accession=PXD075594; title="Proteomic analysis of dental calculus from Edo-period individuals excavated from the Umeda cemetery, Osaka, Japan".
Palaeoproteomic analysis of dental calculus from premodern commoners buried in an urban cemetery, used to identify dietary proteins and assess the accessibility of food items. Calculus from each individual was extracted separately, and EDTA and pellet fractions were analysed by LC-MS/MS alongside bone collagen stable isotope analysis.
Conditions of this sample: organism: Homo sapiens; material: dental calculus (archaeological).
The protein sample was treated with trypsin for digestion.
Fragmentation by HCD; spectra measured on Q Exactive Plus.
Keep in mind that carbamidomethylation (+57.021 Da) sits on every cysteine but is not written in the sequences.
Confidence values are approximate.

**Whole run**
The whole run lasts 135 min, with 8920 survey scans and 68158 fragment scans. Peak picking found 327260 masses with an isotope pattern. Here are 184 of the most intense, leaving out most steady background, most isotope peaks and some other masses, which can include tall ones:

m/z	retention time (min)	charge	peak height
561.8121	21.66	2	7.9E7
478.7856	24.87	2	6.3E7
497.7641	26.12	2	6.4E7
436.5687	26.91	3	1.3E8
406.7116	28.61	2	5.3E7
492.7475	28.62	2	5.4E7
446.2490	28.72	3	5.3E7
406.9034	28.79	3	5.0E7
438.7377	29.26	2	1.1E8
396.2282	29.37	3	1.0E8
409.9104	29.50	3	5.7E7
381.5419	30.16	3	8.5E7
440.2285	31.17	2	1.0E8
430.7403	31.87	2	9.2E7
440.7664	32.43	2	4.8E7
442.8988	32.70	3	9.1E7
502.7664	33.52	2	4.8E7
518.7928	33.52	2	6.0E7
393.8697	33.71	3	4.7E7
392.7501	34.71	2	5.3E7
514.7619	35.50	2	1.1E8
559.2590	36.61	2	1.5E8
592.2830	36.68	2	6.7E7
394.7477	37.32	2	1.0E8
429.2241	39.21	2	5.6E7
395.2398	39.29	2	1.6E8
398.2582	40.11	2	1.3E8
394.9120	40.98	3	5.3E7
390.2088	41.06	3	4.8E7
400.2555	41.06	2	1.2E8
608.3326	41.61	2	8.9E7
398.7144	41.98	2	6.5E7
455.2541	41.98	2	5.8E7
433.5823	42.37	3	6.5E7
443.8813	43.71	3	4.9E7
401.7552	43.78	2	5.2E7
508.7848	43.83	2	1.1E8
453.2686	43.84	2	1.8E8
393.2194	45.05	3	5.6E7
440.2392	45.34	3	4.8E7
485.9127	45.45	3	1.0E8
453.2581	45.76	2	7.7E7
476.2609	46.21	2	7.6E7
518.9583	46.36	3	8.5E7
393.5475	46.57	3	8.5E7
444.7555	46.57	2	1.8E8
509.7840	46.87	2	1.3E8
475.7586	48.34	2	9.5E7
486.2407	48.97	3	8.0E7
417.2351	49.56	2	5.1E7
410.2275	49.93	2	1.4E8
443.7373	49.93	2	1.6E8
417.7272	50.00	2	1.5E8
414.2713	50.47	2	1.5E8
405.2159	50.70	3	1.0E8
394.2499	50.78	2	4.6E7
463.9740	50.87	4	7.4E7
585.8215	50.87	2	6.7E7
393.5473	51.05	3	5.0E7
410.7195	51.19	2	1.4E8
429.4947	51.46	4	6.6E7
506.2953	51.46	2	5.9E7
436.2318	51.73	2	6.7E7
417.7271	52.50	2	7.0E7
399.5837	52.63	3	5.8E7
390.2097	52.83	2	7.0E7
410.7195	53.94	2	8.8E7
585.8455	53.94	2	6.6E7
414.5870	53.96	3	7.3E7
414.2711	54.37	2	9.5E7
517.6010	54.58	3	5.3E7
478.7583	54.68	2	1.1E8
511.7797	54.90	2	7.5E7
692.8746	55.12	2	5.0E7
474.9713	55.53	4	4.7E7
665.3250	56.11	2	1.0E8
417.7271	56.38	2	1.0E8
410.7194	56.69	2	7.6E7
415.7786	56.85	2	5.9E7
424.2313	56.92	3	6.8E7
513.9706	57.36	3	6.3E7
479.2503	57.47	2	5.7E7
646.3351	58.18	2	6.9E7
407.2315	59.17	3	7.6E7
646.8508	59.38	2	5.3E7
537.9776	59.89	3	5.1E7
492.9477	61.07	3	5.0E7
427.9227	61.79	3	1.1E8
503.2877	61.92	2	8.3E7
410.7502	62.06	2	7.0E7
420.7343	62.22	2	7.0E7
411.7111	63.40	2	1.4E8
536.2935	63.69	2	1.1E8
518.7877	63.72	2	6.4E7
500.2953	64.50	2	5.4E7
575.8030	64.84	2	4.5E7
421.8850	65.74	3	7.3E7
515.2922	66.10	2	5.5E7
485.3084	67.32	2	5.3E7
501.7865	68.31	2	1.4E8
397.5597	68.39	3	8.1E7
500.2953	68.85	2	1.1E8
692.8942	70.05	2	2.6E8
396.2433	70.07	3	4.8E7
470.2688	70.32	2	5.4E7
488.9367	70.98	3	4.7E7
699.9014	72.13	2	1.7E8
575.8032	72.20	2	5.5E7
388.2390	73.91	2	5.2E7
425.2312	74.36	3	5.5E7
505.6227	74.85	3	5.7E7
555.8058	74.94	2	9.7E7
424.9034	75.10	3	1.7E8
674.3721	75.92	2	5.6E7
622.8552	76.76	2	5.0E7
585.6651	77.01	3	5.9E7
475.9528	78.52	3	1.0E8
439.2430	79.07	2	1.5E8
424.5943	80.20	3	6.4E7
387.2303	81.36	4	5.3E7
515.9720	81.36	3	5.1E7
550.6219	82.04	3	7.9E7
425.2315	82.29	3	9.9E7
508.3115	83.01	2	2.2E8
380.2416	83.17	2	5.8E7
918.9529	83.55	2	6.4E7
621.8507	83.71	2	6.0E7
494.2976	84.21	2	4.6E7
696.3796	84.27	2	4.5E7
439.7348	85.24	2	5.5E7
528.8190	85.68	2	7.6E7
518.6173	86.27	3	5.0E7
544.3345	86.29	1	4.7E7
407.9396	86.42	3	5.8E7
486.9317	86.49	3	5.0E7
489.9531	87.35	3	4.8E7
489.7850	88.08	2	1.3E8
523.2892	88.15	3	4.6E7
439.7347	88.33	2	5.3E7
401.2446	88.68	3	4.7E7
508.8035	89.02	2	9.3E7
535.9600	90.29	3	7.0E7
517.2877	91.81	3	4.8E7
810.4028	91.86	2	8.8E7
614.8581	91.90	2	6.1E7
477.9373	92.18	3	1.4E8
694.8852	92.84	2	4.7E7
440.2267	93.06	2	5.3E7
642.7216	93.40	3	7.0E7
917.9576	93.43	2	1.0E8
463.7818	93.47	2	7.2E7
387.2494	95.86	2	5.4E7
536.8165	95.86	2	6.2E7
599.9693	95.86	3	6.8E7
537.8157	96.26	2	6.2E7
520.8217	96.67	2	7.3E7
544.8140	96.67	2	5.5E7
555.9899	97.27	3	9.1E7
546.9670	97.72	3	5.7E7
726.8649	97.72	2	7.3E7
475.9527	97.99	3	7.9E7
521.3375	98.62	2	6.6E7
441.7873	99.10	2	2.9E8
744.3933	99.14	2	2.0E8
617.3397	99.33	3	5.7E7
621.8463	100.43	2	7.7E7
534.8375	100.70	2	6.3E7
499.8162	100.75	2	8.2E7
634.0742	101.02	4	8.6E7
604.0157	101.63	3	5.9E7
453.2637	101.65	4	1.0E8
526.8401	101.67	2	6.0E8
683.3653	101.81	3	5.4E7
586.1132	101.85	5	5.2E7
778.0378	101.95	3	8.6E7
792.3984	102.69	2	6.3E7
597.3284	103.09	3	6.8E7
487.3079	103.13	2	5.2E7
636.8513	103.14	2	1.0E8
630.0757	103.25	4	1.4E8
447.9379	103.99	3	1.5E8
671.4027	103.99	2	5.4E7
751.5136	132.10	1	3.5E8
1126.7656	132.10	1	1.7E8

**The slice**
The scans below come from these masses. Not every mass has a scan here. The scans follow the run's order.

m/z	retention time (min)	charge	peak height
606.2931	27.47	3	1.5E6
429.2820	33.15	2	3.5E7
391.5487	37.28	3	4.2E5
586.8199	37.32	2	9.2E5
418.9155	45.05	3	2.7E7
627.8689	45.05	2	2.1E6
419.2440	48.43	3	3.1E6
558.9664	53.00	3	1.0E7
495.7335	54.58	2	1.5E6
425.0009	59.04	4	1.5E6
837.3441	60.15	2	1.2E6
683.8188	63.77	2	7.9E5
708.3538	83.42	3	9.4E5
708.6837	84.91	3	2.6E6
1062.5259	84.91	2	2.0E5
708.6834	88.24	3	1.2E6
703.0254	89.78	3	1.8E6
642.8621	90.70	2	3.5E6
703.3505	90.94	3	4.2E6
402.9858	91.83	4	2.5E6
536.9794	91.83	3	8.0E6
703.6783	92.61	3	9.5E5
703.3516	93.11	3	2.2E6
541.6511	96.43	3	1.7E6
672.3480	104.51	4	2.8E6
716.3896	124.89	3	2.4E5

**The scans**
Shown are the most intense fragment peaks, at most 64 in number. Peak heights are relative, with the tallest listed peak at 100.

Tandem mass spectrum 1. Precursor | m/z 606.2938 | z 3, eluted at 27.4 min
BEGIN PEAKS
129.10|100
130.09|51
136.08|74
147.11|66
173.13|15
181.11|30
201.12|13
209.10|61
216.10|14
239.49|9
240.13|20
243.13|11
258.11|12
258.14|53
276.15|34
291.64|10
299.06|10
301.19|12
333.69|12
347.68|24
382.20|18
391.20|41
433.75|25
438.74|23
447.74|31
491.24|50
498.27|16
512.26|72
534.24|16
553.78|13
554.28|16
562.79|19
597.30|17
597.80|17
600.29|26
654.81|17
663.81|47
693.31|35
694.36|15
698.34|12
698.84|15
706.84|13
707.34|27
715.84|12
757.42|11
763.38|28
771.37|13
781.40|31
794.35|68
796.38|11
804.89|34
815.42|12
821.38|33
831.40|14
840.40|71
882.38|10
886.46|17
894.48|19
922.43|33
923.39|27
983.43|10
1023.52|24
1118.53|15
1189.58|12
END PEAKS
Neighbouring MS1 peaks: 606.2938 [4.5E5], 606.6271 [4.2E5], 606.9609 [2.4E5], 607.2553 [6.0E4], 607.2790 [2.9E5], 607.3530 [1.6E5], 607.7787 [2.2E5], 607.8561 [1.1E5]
Fragment ions: y1 147.11, y2 276.15, y4 491.24, y6 693.31, y7 794.35, y8 923.39, y14++ 804.89, y15++ 840.40, b2 209.10, b6 694.36, b6++ 347.68, b7 781.40, b7++ 391.20, b8 894.48, b8++ 447.74, b9 1023.52, b9++ 512.26, b10++ 562.79, b12++ 663.81, b13++ 707.34, y1-H2O 129.10, y1-NH3 130.09, y2-H2O 258.14, y14-NH3++ 796.38, y15-H2O++ 831.40, b7-H2O 763.38, b7-H2O++ 382.20, b8-H2O++ 438.74, b10-H2O++ 553.78, b11-H2O++ 597.30, b11-NH3++ 597.80, b12-H2O++ 654.81, a2 181.11, precursor-H2O+++ 600.29, internal LS-CO 173.13, internal LS 201.12, internal SQ 216.10, internal EL 243.13, internal QE 258.11, b10-H2O++ 13C 554.28
Suggested sequence: HASRELSLETSDSQEK
Reliability: 0.99

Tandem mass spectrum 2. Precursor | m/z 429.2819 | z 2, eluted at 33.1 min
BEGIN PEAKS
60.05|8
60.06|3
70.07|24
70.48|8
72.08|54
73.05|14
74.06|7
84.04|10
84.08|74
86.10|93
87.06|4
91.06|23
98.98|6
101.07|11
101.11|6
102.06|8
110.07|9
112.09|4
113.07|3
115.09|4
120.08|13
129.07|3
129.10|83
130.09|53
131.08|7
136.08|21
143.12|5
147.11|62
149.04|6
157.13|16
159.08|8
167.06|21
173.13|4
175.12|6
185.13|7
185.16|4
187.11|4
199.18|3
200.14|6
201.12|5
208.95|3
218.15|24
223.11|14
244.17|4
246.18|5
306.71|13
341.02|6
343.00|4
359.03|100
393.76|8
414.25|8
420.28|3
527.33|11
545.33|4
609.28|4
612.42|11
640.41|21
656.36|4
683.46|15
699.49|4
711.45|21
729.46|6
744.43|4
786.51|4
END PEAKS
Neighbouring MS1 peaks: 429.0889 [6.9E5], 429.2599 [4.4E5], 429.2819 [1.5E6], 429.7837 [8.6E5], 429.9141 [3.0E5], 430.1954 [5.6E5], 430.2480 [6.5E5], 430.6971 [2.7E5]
Fragment ions: y1 147.11, y2 218.15, y6 699.49, y7 786.51, y7++ 393.76, b2 159.08, b4 414.25, b5 527.33, b6 640.41, b7 711.45, y1-H2O 129.10, y1-NH3 130.09, y2-H2O 200.14, y2-NH3 201.12, a2 131.08, a6 612.42, a7 683.46, precursor-H2O++ 420.28, imm(S) 60.05, imm(V) 72.08, imm(K-NH3) 84.08, imm(L/I) 86.10, imm(K) 101.11, imm(R-NH3) 112.09
Suggested sequence: ASVRLLAK
Reliability: 0.99

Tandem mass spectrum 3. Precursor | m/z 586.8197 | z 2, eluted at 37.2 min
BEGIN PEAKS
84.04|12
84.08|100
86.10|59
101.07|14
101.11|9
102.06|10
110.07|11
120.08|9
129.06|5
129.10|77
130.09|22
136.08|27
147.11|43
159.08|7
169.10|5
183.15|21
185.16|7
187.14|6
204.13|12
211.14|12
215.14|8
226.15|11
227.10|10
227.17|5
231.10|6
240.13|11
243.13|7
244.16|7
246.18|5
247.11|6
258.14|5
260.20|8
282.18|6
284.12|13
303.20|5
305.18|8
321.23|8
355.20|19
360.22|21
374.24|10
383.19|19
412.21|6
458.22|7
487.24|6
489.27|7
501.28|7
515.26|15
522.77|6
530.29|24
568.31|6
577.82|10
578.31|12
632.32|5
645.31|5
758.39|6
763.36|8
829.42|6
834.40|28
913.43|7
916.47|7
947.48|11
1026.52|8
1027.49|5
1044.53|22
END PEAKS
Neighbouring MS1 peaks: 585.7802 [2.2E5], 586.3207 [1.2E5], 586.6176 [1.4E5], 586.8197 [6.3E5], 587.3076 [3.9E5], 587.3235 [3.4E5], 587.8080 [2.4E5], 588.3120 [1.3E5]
Fragment ions: y1 147.11, y2 260.20, y3 374.24, y5 632.32, y6 763.36, y7 834.40, y8 947.48, y9 1044.53, y9++ 522.77, b2 226.15, b8 913.43, b9 1026.52, y1-H2O 129.10, y1-NH3 130.09, y9-NH3 1027.49, b3-H2O 321.23, a1 101.11, precursor-H2O++ 577.82, precursor-NH3++ 578.31, internal PIA 282.18, imm(E-H2O) 84.04, imm(K-NH3) 84.08, imm(L/I) 86.10, imm(E) 102.06
Suggested sequence: KPIAMEENLK
Reliability: 0.99

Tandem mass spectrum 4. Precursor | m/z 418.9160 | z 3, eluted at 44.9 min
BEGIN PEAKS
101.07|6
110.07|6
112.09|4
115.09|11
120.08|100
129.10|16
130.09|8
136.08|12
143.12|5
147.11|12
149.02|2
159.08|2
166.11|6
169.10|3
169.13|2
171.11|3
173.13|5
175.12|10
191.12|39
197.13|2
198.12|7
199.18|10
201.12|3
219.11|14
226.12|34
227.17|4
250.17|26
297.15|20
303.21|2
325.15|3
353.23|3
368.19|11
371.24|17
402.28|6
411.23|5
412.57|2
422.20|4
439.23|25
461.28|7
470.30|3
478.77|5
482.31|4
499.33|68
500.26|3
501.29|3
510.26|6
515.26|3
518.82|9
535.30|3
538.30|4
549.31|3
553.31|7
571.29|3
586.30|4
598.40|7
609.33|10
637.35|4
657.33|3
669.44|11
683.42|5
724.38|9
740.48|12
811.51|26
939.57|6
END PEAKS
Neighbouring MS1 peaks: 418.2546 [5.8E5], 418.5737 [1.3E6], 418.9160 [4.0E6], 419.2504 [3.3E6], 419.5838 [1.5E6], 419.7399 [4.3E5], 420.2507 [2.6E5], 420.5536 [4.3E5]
Fragment ions: y1 147.11, y2 303.21, y3 402.28, y4 499.33, y4++ 250.17, y5 598.40, y6 669.44, y7 740.48, y8 811.51, y9 939.57, y10++ 518.82, b2 219.11, b5 515.26, b6 586.30, b7 657.33, y1-H2O 129.10, y1-NH3 130.09, y4-NH3 482.31, a2 191.12, internal AV-CO 143.12, internal AP 169.10, internal VP-CO 169.13, internal AV 171.11, internal VP 197.13, internal PQ-CO 198.12, internal PQ 226.12, internal APQ 297.15, internal PVR 353.23, internal APQA 368.19, internal PQAAA 439.23, internal PQAAAV 538.30, imm(Q) 101.07, imm(R-NH3) 112.09, imm(F) 120.08
Suggested sequence: FAPQAAAVPVRK
Reliability: 0.99

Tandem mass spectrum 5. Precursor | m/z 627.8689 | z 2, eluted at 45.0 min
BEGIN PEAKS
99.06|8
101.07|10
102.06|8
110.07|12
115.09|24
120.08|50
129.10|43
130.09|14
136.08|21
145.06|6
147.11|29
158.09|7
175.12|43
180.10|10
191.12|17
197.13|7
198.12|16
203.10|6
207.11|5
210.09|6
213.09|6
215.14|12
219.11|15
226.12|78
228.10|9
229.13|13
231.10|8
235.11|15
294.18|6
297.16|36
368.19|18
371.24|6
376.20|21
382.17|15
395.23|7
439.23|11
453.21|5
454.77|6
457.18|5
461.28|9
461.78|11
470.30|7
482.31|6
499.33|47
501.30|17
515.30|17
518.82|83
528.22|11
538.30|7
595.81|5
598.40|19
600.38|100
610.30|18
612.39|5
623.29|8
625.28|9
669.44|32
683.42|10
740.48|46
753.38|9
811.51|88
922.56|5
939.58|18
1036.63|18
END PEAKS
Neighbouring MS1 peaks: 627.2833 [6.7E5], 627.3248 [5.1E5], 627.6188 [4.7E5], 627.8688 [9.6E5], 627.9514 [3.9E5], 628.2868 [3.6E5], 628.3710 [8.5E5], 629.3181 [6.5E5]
Same neutral mass as scan 4, in a different charge state and at about the same time. Recurring here: that scan's y1, y4, y5, y6, y7, y8, y9 and y10++.
Fragment ions: y1 147.11, y4 499.33, y5 598.40, y6 669.44, y7 740.48, y8 811.51, y9 939.58, y10 1036.63, y10++ 518.82, b2 219.11, y1-H2O 129.10, y1-NH3 130.09, y4-NH3 482.31, y9-NH3++ 461.78, a2 191.12, internal VP 197.13, internal PQ-CO 198.12, internal PQ 226.12, internal APQ 297.16, internal APQA 368.19, internal PQAAA 439.23, internal PQAAAV 538.30, imm(Q) 101.07, imm(F) 120.08
Suggested sequence: FAPQAAAVPVRK
Reliability: 0.99

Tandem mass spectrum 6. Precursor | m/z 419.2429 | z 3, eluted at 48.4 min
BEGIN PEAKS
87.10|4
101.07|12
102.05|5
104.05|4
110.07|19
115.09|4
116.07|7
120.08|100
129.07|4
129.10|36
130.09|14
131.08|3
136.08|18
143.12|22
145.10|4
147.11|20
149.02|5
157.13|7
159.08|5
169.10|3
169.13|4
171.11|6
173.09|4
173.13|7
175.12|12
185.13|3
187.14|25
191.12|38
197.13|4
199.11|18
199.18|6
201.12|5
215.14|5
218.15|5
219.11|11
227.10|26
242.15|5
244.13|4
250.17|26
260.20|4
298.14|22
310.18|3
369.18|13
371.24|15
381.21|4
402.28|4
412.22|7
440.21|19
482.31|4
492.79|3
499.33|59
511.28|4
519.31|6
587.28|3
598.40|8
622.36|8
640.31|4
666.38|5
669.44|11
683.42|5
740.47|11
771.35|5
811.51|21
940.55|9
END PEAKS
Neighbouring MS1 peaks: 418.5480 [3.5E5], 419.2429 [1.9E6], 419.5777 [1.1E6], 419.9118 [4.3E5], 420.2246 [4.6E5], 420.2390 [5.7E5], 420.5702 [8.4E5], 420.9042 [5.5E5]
Against scan 4, the neutral mass is about 0.98 Da heavier. The peaks in common include that scan's y1, y3, y4, y4++, y5, y6, y7 and y8. Shifted by that mass, divided by the ion's charge: that scan's b6 to 587.28, y9 to 940.55, y10++ to 519.31.
Fragment ions: y1 147.11, y3 402.28, y4 499.33, y4++ 250.17, y5 598.40, y6 669.44, y7 740.47, y8 811.51, y9 940.55, y10++ 519.31, b2 219.11, b6 587.28, y1-H2O 129.10, y1-NH3 130.09, y4-NH3 482.31, b7-H2O 640.31, a2 191.12, internal AV-CO 143.12, internal AP 169.10, internal VP-CO 169.13, internal AV 171.11, internal VP 197.13, internal PQ(deam)-CO 199.11, internal PQ(deam) 227.10, internal AAV 242.15, internal APQ(deam) 298.14, internal APQ(deam)A 369.18, internal PQ(deam)AAA 440.21, imm(F) 120.08
Suggested sequence: FAPQ(deam)AAAVPVRK
Reliability: 0.99

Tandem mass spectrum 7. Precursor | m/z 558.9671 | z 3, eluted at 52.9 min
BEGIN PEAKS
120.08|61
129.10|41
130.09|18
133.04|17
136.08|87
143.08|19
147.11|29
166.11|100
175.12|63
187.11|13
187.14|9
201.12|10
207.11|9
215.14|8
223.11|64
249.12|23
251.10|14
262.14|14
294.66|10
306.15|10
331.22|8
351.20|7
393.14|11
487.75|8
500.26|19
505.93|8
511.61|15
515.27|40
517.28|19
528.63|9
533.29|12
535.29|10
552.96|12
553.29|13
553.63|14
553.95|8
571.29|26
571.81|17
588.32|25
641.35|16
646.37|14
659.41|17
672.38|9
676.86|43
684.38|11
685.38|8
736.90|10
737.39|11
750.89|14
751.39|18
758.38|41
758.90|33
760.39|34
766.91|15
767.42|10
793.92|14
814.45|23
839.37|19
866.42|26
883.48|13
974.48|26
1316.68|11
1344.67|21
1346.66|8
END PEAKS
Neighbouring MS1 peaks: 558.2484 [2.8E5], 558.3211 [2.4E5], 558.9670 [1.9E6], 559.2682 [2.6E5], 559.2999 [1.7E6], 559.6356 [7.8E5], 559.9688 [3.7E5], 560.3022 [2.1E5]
Fragment ions: no ion series assigned
Suggested sequence: no peptide assigned

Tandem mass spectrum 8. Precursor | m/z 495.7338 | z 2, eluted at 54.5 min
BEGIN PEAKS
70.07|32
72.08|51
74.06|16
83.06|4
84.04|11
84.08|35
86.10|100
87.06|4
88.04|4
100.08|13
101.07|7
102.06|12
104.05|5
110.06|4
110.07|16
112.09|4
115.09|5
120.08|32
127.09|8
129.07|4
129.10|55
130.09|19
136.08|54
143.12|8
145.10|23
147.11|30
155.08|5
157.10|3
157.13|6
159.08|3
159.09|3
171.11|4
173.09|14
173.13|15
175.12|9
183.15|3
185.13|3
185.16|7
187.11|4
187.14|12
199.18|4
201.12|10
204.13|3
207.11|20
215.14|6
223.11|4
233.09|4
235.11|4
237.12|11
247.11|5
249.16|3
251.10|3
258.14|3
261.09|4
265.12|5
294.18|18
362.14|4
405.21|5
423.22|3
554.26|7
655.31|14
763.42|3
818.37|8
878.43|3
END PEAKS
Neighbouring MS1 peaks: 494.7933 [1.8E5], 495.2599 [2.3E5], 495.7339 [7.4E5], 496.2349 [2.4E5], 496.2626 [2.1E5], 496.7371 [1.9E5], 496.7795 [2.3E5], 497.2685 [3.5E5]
Fragment ions: y1 147.11, y2 294.18, y3 423.22, y4 554.26, y5 655.31, y6 818.37, b2 173.09, y1-H2O 129.10, y1-NH3 130.09, y3-H2O 405.21, b2-H2O 155.08, a2 145.10, internal TME 362.14, imm(T) 74.06, imm(E-H2O) 84.04, imm(K-NH3) 84.08, imm(E) 102.06, imm(M) 104.05, imm(F) 120.08, imm(Y) 136.08
Suggested sequence: ATYTMEFK
Reliability: 0.95

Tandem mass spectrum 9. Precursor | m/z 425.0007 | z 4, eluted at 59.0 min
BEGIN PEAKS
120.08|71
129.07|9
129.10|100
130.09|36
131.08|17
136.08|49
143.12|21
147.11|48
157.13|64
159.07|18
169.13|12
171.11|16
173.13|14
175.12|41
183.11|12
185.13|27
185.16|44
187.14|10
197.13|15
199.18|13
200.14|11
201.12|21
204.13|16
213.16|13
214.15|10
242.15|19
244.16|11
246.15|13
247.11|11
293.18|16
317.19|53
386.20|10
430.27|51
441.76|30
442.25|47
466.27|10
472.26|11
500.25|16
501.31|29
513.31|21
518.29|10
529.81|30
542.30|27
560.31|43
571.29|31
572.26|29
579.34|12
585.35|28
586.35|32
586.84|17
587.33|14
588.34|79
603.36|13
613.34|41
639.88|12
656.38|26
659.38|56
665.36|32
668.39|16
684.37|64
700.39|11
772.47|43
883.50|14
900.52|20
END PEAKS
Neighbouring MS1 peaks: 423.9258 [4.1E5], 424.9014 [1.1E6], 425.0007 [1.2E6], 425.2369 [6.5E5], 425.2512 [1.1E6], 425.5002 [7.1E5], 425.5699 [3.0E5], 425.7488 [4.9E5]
Fragment ions: y1 147.11, y2 204.13, y5 560.31, y6 659.38, y7 772.47, y8 900.52, b2 171.11, b6 542.30, b7 613.34, b8 684.37, y1-H2O 129.10, y1-NH3 130.09, y8-NH3 883.50, y8-H2O++ 441.76, y8-NH3++ 442.25, a2 143.12, a7 585.35, a8 656.38
Suggested sequence: LGRSAGAAIQLVAREGK
Reliability: 0.99

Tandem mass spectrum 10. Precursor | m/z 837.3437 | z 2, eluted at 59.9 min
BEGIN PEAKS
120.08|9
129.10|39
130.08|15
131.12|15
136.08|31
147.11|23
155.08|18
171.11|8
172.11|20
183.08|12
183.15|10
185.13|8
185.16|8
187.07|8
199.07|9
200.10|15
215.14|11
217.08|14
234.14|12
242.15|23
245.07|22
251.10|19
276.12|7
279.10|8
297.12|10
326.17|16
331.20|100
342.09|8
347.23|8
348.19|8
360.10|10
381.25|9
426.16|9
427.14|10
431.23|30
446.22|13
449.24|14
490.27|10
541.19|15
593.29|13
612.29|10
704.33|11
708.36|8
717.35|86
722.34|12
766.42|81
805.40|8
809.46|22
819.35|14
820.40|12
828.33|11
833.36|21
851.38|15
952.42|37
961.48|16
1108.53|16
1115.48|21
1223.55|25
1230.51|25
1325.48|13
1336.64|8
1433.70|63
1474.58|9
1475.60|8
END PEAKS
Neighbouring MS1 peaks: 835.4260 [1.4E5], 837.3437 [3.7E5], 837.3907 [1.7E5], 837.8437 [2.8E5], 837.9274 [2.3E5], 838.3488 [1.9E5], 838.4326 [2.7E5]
Fragment ions: y1 147.11, y2 234.14, y3 331.20, y4 446.22, y5 593.29, y6 722.34, y7 851.38, y8 952.42, y9 1115.48, y10 1230.51, y12 1474.58, b2 200.10, y1-H2O 129.10, y1-NH3 130.08, y6-H2O 704.33, y7-H2O 833.36, b2-NH3 183.08, b3-H2O 297.12, b4-H2O 426.16, b4-NH3 427.14, b5-H2O 541.19, b11-H2O 1325.48, a2 172.11, precursor-H2O++ 828.33, internal AD 187.07, internal DE-CO 217.08, internal DE 245.07, internal DY-CO 251.10, internal DY 279.10, internal DED-H2O 342.09, internal DED 360.10, imm(F) 120.08, imm(Y) 136.08
Suggested sequence: QADEDYTEEFDPSK
Reliability: 0.99
Apparently also in the isolation window: LQPLDFKENAEQSR, 2+, precursor 837.93. Ions: b2 242.15, y9 1108.53, y10 1223.55, y11 1336.64, y12 1433.70

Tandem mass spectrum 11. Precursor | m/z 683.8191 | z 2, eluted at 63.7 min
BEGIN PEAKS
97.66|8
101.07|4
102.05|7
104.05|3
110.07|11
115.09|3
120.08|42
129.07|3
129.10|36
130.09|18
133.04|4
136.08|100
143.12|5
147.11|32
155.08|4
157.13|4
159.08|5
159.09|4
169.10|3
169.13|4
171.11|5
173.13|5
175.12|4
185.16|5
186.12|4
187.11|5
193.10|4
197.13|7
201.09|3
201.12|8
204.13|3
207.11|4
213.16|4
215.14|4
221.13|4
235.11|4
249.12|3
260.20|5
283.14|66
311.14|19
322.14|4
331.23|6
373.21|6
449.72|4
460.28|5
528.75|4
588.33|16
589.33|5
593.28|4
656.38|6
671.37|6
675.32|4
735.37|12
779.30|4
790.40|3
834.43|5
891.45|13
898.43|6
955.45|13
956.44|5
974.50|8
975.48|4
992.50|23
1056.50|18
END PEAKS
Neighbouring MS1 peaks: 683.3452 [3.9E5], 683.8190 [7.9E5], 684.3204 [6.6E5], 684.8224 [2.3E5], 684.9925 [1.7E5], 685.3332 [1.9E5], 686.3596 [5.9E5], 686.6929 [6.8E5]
Fragment ions: y1 147.11, y2 260.20, y3 331.23, y4 460.28, y6 588.33, y7 735.37, y8 898.43, y8++ 449.72, y9 955.45, y10 1056.50, y10++ 528.75, b2 311.14, b6 779.30, y1-H2O 129.10, y1-NH3 130.09, y7-CH4SO 671.37, y8-CH4SO 834.43, y9-CH4SO 891.45, y10-CH4SO 992.50, y11-H2O++ 593.28, a2 283.14, internal GA-CO 101.07, internal GA 129.07, internal TG 159.08, internal AE 201.09, internal FT-CO 221.13, internal FT 249.12, internal TGY 322.14, imm(E) 102.05, imm(M) 104.05, imm(F) 120.08, imm(Y) 136.08
Suggested sequence: YFTGYM(ox)GAEAIK
Reliability: 0.99

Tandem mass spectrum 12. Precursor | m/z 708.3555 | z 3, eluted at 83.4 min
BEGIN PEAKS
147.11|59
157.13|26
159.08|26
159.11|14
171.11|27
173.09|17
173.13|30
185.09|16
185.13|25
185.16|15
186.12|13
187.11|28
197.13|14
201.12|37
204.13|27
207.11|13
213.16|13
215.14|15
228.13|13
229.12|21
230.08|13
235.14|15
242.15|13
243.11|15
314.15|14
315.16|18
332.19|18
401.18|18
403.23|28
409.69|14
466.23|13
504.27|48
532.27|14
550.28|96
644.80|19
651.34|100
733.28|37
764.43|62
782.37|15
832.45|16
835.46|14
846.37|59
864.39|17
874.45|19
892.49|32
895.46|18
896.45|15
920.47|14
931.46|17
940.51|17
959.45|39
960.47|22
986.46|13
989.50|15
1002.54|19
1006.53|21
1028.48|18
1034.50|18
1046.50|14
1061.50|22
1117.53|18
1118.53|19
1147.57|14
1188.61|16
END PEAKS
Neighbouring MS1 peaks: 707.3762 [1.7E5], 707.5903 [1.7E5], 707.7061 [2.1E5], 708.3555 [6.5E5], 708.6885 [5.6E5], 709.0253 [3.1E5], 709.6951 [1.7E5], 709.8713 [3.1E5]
Fragment ions: y1 147.11, y2 204.13, y3 332.19, y4 403.23, y5 504.27, y6 651.34, y7 764.43, y8 835.46, y9 892.49, y10 1006.53, b7 733.28, b8 846.37, b9 959.45, b10 1046.50, b11 1117.53, b13++ 644.80, b18++ 896.45, b19++ 960.47, y2-H2O 186.12, y2-NH3 187.11, y3-NH3 315.16, y10-NH3 989.50, y12-NH3 1147.57, b8-CH4SO 782.37, b9-CH4SO 895.46, b10-H2O 1028.48, a9 931.46, internal AI-CO 157.13, internal SA 159.08, internal TA 173.09, internal LS-CO 173.13, internal AI 185.13, internal LS 201.12, internal DL 229.12, internal GAI 242.15, internal ANG 243.11, b11 13C 1118.53
Suggested sequence: AGM(ox)ERGDLLSANGAIFTAQGK
Reliability: 0.99

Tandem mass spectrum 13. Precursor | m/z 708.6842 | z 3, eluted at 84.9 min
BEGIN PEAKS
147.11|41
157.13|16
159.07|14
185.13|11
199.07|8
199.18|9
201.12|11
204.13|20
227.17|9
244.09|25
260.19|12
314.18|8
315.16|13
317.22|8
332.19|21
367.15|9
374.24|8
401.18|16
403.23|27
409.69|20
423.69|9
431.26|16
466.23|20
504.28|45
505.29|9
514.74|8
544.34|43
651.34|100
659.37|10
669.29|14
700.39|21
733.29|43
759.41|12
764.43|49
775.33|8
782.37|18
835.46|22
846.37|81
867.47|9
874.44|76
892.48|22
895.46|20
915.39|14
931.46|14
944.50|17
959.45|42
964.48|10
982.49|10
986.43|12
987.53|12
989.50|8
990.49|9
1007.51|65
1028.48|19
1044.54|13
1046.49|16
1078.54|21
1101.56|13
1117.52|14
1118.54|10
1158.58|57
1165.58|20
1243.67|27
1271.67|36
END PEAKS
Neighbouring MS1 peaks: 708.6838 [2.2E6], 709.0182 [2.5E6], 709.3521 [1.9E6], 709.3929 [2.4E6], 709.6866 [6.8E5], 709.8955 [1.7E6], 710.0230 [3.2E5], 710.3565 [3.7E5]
Compared with scan 12, the neutral mass is about 0.99 Da heavier. The peaks in common include that scan's y2, y3, y4, y5, y6, y7, y8 and y9. Moved by the same mass: scan 12's y10 to 1007.51.
Fragment ions: y1 147.11, y2 204.13, y3 332.19, y4 403.23, y5 504.28, y6 651.34, y7 764.43, y8 835.46, y9 892.48, y10 1007.51, y11 1078.54, y12 1165.58, b7 733.29, b7++ 367.15, b8 846.37, b8++ 423.69, b9 959.45, b10 1046.49, b11 1117.52, y3-H2O 314.18, y3-NH3 315.16, y10-H2O 989.50, b7-CH4SO 669.29, b8-CH4SO 782.37, b9-CH4SO 895.46, b10-CH4SO 982.49, b10-H2O 1028.48, b10-H2O++ 514.74, a9 931.46, internal AI-CO 157.13, internal SA 159.07, internal AI 185.13, internal LL-CO 199.18, internal LS 201.12, internal LL 227.17, internal AN(deam)G 244.09, y10-H2O 13C 990.49
Suggested sequence: AGM(ox)ERGDLLSAN(deam)GAIFTAQGK
Reliability: 0.99

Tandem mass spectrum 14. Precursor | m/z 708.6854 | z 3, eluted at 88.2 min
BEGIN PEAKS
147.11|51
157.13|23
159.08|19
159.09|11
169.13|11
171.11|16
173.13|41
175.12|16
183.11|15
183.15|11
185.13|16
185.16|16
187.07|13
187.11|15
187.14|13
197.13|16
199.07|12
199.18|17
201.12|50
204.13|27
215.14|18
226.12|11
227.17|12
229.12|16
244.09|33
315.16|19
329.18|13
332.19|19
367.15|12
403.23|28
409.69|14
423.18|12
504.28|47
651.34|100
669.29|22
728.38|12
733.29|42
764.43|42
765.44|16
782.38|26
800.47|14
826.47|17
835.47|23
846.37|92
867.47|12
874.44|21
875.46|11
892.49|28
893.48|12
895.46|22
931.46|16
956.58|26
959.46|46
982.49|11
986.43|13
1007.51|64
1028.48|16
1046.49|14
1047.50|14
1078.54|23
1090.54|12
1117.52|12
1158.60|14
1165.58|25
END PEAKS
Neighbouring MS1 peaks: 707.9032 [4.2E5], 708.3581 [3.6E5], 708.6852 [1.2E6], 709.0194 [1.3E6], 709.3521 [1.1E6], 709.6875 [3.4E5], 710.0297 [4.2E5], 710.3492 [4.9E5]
Same precursor as scan 13, but 3 min later. Shared peaks include that scan's y5, y6, y7, y8, y9, y10, y11 and y12.
Fragment ions: y1 147.11, y2 204.13, y3 332.19, y4 403.23, y5 504.28, y6 651.34, y7 764.43, y8 835.47, y9 892.49, y10 1007.51, y11 1078.54, y12 1165.58, b7 733.29, b7++ 367.15, b8 846.37, b9 959.46, b10 1046.49, b11 1117.52, y2-NH3 187.11, y3-NH3 315.16, y9-NH3 875.46, b7-CH4SO 669.29, b8-CH4SO 782.38, b9-CH4SO 895.46, b10-CH4SO 982.49, b10-H2O 1028.48, a9 931.46, internal AI-CO 157.13, internal SA 159.08, internal LS-CO 173.13, internal LS-H2O 183.11, internal AI 185.13, internal AN(deam) 187.07, internal LL-CO 199.18, internal LS 201.12, internal LL 227.17, internal DL 229.12, internal AN(deam)G 244.09, b10 13C 1047.50
Suggested sequence: AGM(ox)ERGDLLSAN(deam)GAIFTAQGK
Reliability: 0.95

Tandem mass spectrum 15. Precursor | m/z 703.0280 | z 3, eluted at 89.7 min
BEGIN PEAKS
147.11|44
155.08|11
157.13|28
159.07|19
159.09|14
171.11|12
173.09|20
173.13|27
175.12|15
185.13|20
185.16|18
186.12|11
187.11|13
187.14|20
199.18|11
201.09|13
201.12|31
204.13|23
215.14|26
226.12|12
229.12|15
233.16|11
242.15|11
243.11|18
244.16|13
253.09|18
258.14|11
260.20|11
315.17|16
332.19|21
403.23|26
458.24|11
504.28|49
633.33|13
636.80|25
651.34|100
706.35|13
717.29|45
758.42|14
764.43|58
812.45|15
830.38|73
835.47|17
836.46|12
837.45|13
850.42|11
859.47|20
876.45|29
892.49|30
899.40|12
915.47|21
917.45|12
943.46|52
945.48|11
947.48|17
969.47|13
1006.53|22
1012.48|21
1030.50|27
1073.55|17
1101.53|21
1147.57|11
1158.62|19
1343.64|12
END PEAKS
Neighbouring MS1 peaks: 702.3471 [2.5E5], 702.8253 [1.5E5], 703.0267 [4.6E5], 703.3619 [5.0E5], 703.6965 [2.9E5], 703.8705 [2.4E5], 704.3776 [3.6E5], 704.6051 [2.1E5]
Compared with scan 12, this peptide measures about 15.98 Da lighter. The peaks in common include that scan's y3, y4, y5, y6, y7, y8, y9 and y10. Moved by the same mass: that scan's b7 to 717.29, b8 to 830.38, b9 to 943.46, b10 to 1030.50, b11 to 1101.53.
Fragment ions: y1 147.11, y2 204.13, y3 332.19, y4 403.23, y5 504.28, y6 651.34, y7 764.43, y8 835.47, y9 892.49, y10 1006.53, b7 717.29, b8 830.38, b9 943.46, b10 1030.50, b11 1101.53, b13++ 636.80, b14 1343.64, y2-H2O 186.12, y2-NH3 187.11, y3-NH3 315.17, y6-H2O 633.33, y12-NH3 1147.57, y18-H2O++ 915.47, b10-H2O 1012.48, internal TA-H2O 155.08, internal AI-CO 157.13, internal SA 159.07, internal TA 173.09, internal LS-CO 173.13, internal AI 185.13, internal LS 201.12, internal DL 229.12, internal GAI 242.15, internal ANG 243.11
Suggested sequence: AGMERGDLLSANGAIFTAQGK
Reliability: 0.99

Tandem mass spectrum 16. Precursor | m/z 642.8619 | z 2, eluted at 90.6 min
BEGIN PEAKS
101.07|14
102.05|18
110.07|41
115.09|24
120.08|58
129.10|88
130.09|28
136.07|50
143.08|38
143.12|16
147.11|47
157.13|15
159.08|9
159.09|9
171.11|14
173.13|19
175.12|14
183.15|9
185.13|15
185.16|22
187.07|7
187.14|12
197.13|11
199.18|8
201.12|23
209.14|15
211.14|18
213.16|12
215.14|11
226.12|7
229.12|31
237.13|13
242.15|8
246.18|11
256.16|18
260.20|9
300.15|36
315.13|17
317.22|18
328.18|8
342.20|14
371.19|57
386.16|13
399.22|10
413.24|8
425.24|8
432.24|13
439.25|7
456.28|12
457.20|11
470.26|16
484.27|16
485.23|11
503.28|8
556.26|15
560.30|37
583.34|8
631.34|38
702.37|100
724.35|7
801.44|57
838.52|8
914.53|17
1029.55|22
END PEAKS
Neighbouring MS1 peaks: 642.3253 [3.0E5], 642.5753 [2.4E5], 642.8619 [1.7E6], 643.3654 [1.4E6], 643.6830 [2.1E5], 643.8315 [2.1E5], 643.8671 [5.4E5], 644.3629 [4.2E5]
Fragment ions: y1 147.11, y2 246.18, y3 317.22, y4 432.24, y5 503.28, y6 560.30, y7 631.34, y8 702.37, y9 801.44, y10 914.53, y11 1029.55, b2 143.08, b3 256.16, b4 371.19, b5 484.27, b6 583.34, y1-H2O 129.10, y1-NH3 130.09, a2 115.09, a5 456.28, internal VA-CO 143.12, internal AL-CO 157.13, internal AD-CO 159.08, internal VA 171.11, internal AL 185.13, internal LV-CO 185.16, internal AD 187.07, internal LD-CO 201.12, internal LV 213.16, internal LD 229.12, internal VAA 242.15, internal ALD 300.15, internal AGAD 315.13, internal DLV 328.18, internal LDL 342.20, internal DLVA 399.22, internal ALDL 413.24
Suggested sequence: AALDLVAAGADAVK
Reliability: 0.99

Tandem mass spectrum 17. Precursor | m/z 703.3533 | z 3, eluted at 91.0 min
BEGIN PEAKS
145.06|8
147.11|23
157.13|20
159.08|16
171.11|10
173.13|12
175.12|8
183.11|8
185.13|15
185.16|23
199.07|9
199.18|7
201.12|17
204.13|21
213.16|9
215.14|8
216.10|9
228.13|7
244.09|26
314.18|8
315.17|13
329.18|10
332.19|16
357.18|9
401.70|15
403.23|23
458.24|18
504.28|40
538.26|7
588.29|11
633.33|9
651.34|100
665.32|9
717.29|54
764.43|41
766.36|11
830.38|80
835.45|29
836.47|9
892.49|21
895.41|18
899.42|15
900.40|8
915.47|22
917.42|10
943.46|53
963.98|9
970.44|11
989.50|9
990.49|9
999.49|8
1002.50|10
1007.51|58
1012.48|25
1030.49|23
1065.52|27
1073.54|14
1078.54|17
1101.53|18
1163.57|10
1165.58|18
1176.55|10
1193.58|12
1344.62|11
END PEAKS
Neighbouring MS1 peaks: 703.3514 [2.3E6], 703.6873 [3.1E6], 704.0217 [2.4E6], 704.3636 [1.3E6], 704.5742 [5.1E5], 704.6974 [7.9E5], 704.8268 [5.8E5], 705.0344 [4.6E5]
Relative to scan 15, this peptide measures about 0.98 Da heavier. Shared peaks include scan 15's y1, y2, y3, y4, y5, y6, y7 and y9. Moved by the same mass: that scan's b14 to 1344.62, y10 to 1007.51.
Fragment ions: y1 147.11, y2 204.13, y3 332.19, y4 403.23, y5 504.28, y6 651.34, y7 764.43, y9 892.49, y10 1007.51, y11 1078.54, y12 1165.58, y19++ 990.49, b7 717.29, b8 830.38, b9 943.46, b10 1030.49, b11 1101.53, b14 1344.62, y3-H2O 314.18, y3-NH3 315.17, y6-H2O 633.33, y10-H2O 989.50, b10-H2O 1012.48, a9 915.47, a10 1002.50, a11 1073.54, internal AI-CO 157.13, internal SA 159.08, internal LS-CO 173.13, internal LS-H2O 183.11, internal AI 185.13, internal LS 201.12, internal AN(deam)G 244.09, internal N(deam)GAI 357.18
Suggested sequence: AGMERGDLLSAN(deam)GAIFTAQGK
Reliability: 0.99

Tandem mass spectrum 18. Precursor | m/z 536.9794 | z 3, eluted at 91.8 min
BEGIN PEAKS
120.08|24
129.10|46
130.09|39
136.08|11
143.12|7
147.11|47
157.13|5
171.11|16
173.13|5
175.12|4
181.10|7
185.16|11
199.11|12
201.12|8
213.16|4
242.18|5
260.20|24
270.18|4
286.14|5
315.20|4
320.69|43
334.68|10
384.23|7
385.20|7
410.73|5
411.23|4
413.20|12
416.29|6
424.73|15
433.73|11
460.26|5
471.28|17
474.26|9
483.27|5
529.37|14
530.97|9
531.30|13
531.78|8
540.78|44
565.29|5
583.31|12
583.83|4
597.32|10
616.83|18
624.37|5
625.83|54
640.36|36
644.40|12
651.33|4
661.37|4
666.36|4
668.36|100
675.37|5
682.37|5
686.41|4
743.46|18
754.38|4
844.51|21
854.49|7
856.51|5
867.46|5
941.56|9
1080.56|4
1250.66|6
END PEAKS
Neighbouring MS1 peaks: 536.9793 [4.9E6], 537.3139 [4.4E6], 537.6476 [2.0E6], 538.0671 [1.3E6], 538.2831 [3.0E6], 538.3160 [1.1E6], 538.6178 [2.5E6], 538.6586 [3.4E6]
Fragment ions: y1 147.11, y2 260.20, y4 416.29, y5 529.37, y6 644.40, y7 743.46, y8 844.51, y9 941.56, y9++ 471.28, b4 384.23, b5 531.30, b6 668.36, b6++ 334.68, b8++ 433.73, b9++ 483.27, b10 1080.56, b10++ 540.78, b11++ 597.32, b12 1250.66, b12++ 625.83, b13++ 675.37, y1-H2O 129.10, y1-NH3 130.09, y2-H2O 242.18, b6-NH3 651.33, b8-H2O++ 424.73, b9-H2O++ 474.26, b10-H2O++ 531.78, b12-H2O++ 616.83, b13-H2O++ 666.36, a6 640.36, precursor-H2O+++ 530.97, internal GL-CO 143.12, internal GL 171.11, internal TV-CO 173.13, internal PT-H2O 181.10, internal VL-CO 185.16, internal PT 199.11, internal TV 201.12, internal VL 213.16, internal LGV 270.18, internal DLG 286.14, internal VDLG 385.20, internal PTVD 413.20, imm(F) 120.08
Suggested sequence: GGLRFHPTVDLGVLK
Reliability: 0.99

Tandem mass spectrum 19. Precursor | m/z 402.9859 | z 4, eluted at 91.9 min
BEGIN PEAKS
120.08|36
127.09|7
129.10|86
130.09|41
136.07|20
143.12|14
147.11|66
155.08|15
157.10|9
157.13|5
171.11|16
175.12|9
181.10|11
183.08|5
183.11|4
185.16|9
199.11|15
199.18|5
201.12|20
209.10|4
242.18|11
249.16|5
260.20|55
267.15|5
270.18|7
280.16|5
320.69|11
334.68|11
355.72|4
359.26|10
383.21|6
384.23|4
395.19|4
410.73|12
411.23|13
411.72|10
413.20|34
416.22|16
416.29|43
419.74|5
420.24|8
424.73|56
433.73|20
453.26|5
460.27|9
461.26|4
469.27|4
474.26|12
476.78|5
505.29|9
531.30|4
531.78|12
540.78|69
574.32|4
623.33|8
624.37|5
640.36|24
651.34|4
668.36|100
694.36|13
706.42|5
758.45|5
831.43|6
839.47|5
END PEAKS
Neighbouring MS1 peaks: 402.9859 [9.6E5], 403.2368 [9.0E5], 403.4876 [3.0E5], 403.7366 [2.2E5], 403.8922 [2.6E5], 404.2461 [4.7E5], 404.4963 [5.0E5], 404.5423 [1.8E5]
Same neutral mass as scan 18, in a different charge state and at about the same time. Recurring here: that scan's b5, b6, b6++, b8++, b10++, y1, y2 and y4.
Fragment ions: y1 147.11, y2 260.20, y3 359.26, y4 416.29, b4 384.23, b5 531.30, b6 668.36, b6++ 334.68, b7++ 383.21, b8++ 433.73, b10++ 540.78, y1-H2O 129.10, y1-NH3 130.09, y2-H2O 242.18, b6-NH3 651.34, b8-H2O++ 424.73, b9-H2O++ 474.26, b10-H2O++ 531.78, a6 640.36, internal GL-CO 143.12, internal GV 157.10, internal GL 171.11, internal PT-H2O 181.10, internal TV-H2O 183.11, internal PT 199.11, internal TV 201.12, internal LGV 270.18, internal PTVD 413.20, imm(F) 120.08
Suggested sequence: GGLRFHPTVDLGVLK
Reliability: 0.99

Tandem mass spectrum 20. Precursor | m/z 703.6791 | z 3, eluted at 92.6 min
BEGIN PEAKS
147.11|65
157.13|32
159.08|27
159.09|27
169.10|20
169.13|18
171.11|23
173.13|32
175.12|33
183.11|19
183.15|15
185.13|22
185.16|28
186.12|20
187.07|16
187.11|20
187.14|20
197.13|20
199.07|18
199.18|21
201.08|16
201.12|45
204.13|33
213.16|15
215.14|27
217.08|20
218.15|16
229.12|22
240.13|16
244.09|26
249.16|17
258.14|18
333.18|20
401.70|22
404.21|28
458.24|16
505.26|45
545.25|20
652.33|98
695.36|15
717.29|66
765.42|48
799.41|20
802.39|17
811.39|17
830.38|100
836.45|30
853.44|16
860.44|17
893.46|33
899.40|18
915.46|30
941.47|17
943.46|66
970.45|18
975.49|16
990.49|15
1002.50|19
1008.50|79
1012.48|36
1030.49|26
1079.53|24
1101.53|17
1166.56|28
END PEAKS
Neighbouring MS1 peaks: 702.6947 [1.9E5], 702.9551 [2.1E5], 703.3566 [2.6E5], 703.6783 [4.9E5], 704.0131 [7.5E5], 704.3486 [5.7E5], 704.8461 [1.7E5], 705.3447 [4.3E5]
Against scan 17, the neutral mass is about 0.98 Da heavier. Shared peaks include scan 17's b7, b8, b9, b10, b11, y1 and y2. Moved by the same mass: scan 17's y3 to 333.18, y4 to 404.21, y5 to 505.26, y6 to 652.33, y7 to 765.42.
Fragment ions: y1 147.11, y2 204.13, y3 333.18, y4 404.21, y5 505.26, y6 652.33, y7 765.42, y8 836.45, y9 893.46, y10 1008.50, y11 1079.53, y12 1166.56, b5 545.25, b7 717.29, b8 830.38, b9 943.46, b10 1030.49, b11 1101.53, y2-H2O 186.12, y2-NH3 187.11, y10-H2O 990.49, b10-H2O 1012.48, a8 802.39, a9 915.46, a10 1002.50, internal AI-CO 157.13, internal SA 159.08, internal LS-CO 173.13, internal LS-H2O 183.11, internal AI 185.13, internal AN(deam) 187.07, internal AQ(deam) 201.08, internal LS 201.12, internal DL 229.12, internal AN(deam)G 244.09
Suggested sequence: AGMERGDLLSAN(deam)GAIFTAQ(deam)GK
Reliability: 0.99

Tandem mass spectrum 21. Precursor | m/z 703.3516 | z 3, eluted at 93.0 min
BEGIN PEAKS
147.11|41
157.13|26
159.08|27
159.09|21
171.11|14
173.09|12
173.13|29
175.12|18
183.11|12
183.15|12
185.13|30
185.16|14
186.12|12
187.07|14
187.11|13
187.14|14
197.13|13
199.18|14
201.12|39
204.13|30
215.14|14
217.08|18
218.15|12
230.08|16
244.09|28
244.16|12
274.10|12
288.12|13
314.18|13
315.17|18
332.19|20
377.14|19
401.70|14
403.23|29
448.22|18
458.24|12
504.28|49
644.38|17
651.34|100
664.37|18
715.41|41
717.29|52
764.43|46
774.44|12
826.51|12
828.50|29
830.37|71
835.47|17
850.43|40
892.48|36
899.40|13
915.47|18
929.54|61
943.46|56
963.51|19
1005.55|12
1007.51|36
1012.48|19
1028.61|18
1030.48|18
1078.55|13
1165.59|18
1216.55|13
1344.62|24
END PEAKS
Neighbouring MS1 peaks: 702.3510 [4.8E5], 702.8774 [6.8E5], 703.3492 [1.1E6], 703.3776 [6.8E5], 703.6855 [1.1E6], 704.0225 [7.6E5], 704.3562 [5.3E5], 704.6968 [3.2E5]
Same precursor as scan 17, but 2 min later. Shared peaks include scan 17's y4, y5, y6, y7, y9, y10, y11 and y12.
Fragment ions: y1 147.11, y2 204.13, y3 332.19, y4 403.23, y5 504.28, y6 651.34, y7 764.43, y8 835.47, y9 892.48, y10 1007.51, y11 1078.55, y12 1165.59, b7 717.29, b8 830.37, b9 943.46, b12 1216.55, b14 1344.62, y2-H2O 186.12, y2-NH3 187.11, y3-NH3 315.17, b10-H2O 1012.48, a9 915.47, internal AI-CO 157.13, internal SA 159.08, internal TA 173.09, internal LS-CO 173.13, internal LS-H2O 183.11, internal AI 185.13, internal AN(deam) 187.07, internal LS 201.12, internal AN(deam)G 244.09, internal SAN(deam) 274.10, internal FTAQ 448.22
Suggested sequence: AGMERGDLLSAN(deam)GAIFTAQGK
Reliability: 0.99

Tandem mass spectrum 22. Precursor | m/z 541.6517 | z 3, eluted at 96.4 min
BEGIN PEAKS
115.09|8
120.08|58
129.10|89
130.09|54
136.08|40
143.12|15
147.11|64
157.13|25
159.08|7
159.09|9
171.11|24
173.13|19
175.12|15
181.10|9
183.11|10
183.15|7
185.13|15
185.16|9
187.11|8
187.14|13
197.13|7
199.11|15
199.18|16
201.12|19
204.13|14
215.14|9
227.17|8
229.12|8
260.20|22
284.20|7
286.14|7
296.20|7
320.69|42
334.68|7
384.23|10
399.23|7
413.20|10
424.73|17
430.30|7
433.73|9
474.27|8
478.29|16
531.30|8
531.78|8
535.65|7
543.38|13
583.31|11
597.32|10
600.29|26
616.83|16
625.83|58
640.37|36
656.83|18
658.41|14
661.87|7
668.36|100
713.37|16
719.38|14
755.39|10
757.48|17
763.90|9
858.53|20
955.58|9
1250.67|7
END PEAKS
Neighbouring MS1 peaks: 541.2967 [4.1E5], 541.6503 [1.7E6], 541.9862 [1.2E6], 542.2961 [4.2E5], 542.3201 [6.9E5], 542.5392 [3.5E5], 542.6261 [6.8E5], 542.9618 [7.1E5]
Fragment ions: no ion series assigned
Suggested sequence: unidentified

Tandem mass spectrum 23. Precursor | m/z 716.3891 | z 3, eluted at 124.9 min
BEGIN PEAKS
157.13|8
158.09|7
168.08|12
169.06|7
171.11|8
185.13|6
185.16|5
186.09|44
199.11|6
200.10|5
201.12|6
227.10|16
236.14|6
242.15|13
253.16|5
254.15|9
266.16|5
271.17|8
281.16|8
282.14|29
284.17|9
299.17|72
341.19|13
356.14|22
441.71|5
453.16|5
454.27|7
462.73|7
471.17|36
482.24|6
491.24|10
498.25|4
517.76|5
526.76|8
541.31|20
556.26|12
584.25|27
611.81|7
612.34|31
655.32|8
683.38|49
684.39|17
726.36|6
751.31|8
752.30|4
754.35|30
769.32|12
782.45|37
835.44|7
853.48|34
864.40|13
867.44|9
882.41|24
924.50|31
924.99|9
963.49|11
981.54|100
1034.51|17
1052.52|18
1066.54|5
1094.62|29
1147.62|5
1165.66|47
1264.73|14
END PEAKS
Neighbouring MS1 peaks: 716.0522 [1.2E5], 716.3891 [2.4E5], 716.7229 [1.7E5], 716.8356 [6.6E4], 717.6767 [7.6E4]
Fragment ions: y2 284.17, y3 341.19, y4 454.27, y5 541.31, y6 612.34, y7 683.38, y8 782.45, y9 853.48, y11 981.54, y12 1094.62, y13 1165.66, y14 1264.73, b2 186.09, b3 299.17, b7 769.32, b8 882.41, b10 1052.52, y2-H2O 266.16, b2-H2O 168.08, b2-NH3 169.06, b3-H2O 281.16, b3-NH3 282.14, b7-H2O 751.31, b7-NH3 752.30, b8-H2O 864.40, b10-H2O 1034.51, a2 158.09, a3 271.17, internal AI-CO 157.13, internal GI 171.11, internal AI 185.13, internal PE-CO 199.11, internal GAA 200.10, internal SL 201.12, internal PE 227.10, internal AIG 242.15, internal PEE 356.14, internal PEED 471.17, internal PEEDL 584.25
Suggested sequence: QGIPEEDLVAIGAAVAASLGHK isolated at M+1
Reliability: 0.99

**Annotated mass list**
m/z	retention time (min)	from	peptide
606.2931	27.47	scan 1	HASRELSLETSDSQEK
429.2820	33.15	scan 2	ASVRLLAK
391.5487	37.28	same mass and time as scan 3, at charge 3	KPIAMEENLK
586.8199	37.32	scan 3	KPIAMEENLK
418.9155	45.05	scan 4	FAPQAAAVPVRK
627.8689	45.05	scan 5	FAPQAAAVPVRK
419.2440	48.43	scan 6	FAPQ(deam)AAAVPVRK
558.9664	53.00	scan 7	unassigned
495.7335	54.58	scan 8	ATYTMEFK
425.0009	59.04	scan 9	LGRSAGAAIQLVAREGK
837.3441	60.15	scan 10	QADEDYTEEFDPSK
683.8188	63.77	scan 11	YFTGYM(ox)GAEAIK
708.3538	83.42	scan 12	AGM(ox)ERGDLLSANGAIFTAQGK
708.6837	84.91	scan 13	AGM(ox)ERGDLLSAN(deam)GAIFTAQGK
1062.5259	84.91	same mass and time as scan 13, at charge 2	AGM(ox)ERGDLLSAN(deam)GAIFTAQGK
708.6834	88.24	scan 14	AGM(ox)ERGDLLSAN(deam)GAIFTAQGK
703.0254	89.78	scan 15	AGMERGDLLSANGAIFTAQGK
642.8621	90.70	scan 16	AALDLVAAGADAVK
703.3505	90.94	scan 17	AGMERGDLLSAN(deam)GAIFTAQGK
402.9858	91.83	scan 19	GGLRFHPTVDLGVLK
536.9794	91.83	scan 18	GGLRFHPTVDLGVLK
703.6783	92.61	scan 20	AGMERGDLLSAN(deam)GAIFTAQ(deam)GK
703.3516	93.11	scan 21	AGMERGDLLSAN(deam)GAIFTAQGK
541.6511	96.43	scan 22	unassigned
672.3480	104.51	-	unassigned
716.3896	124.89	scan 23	QGIPEEDLVAIGAAVAASLGHK isolated at M+1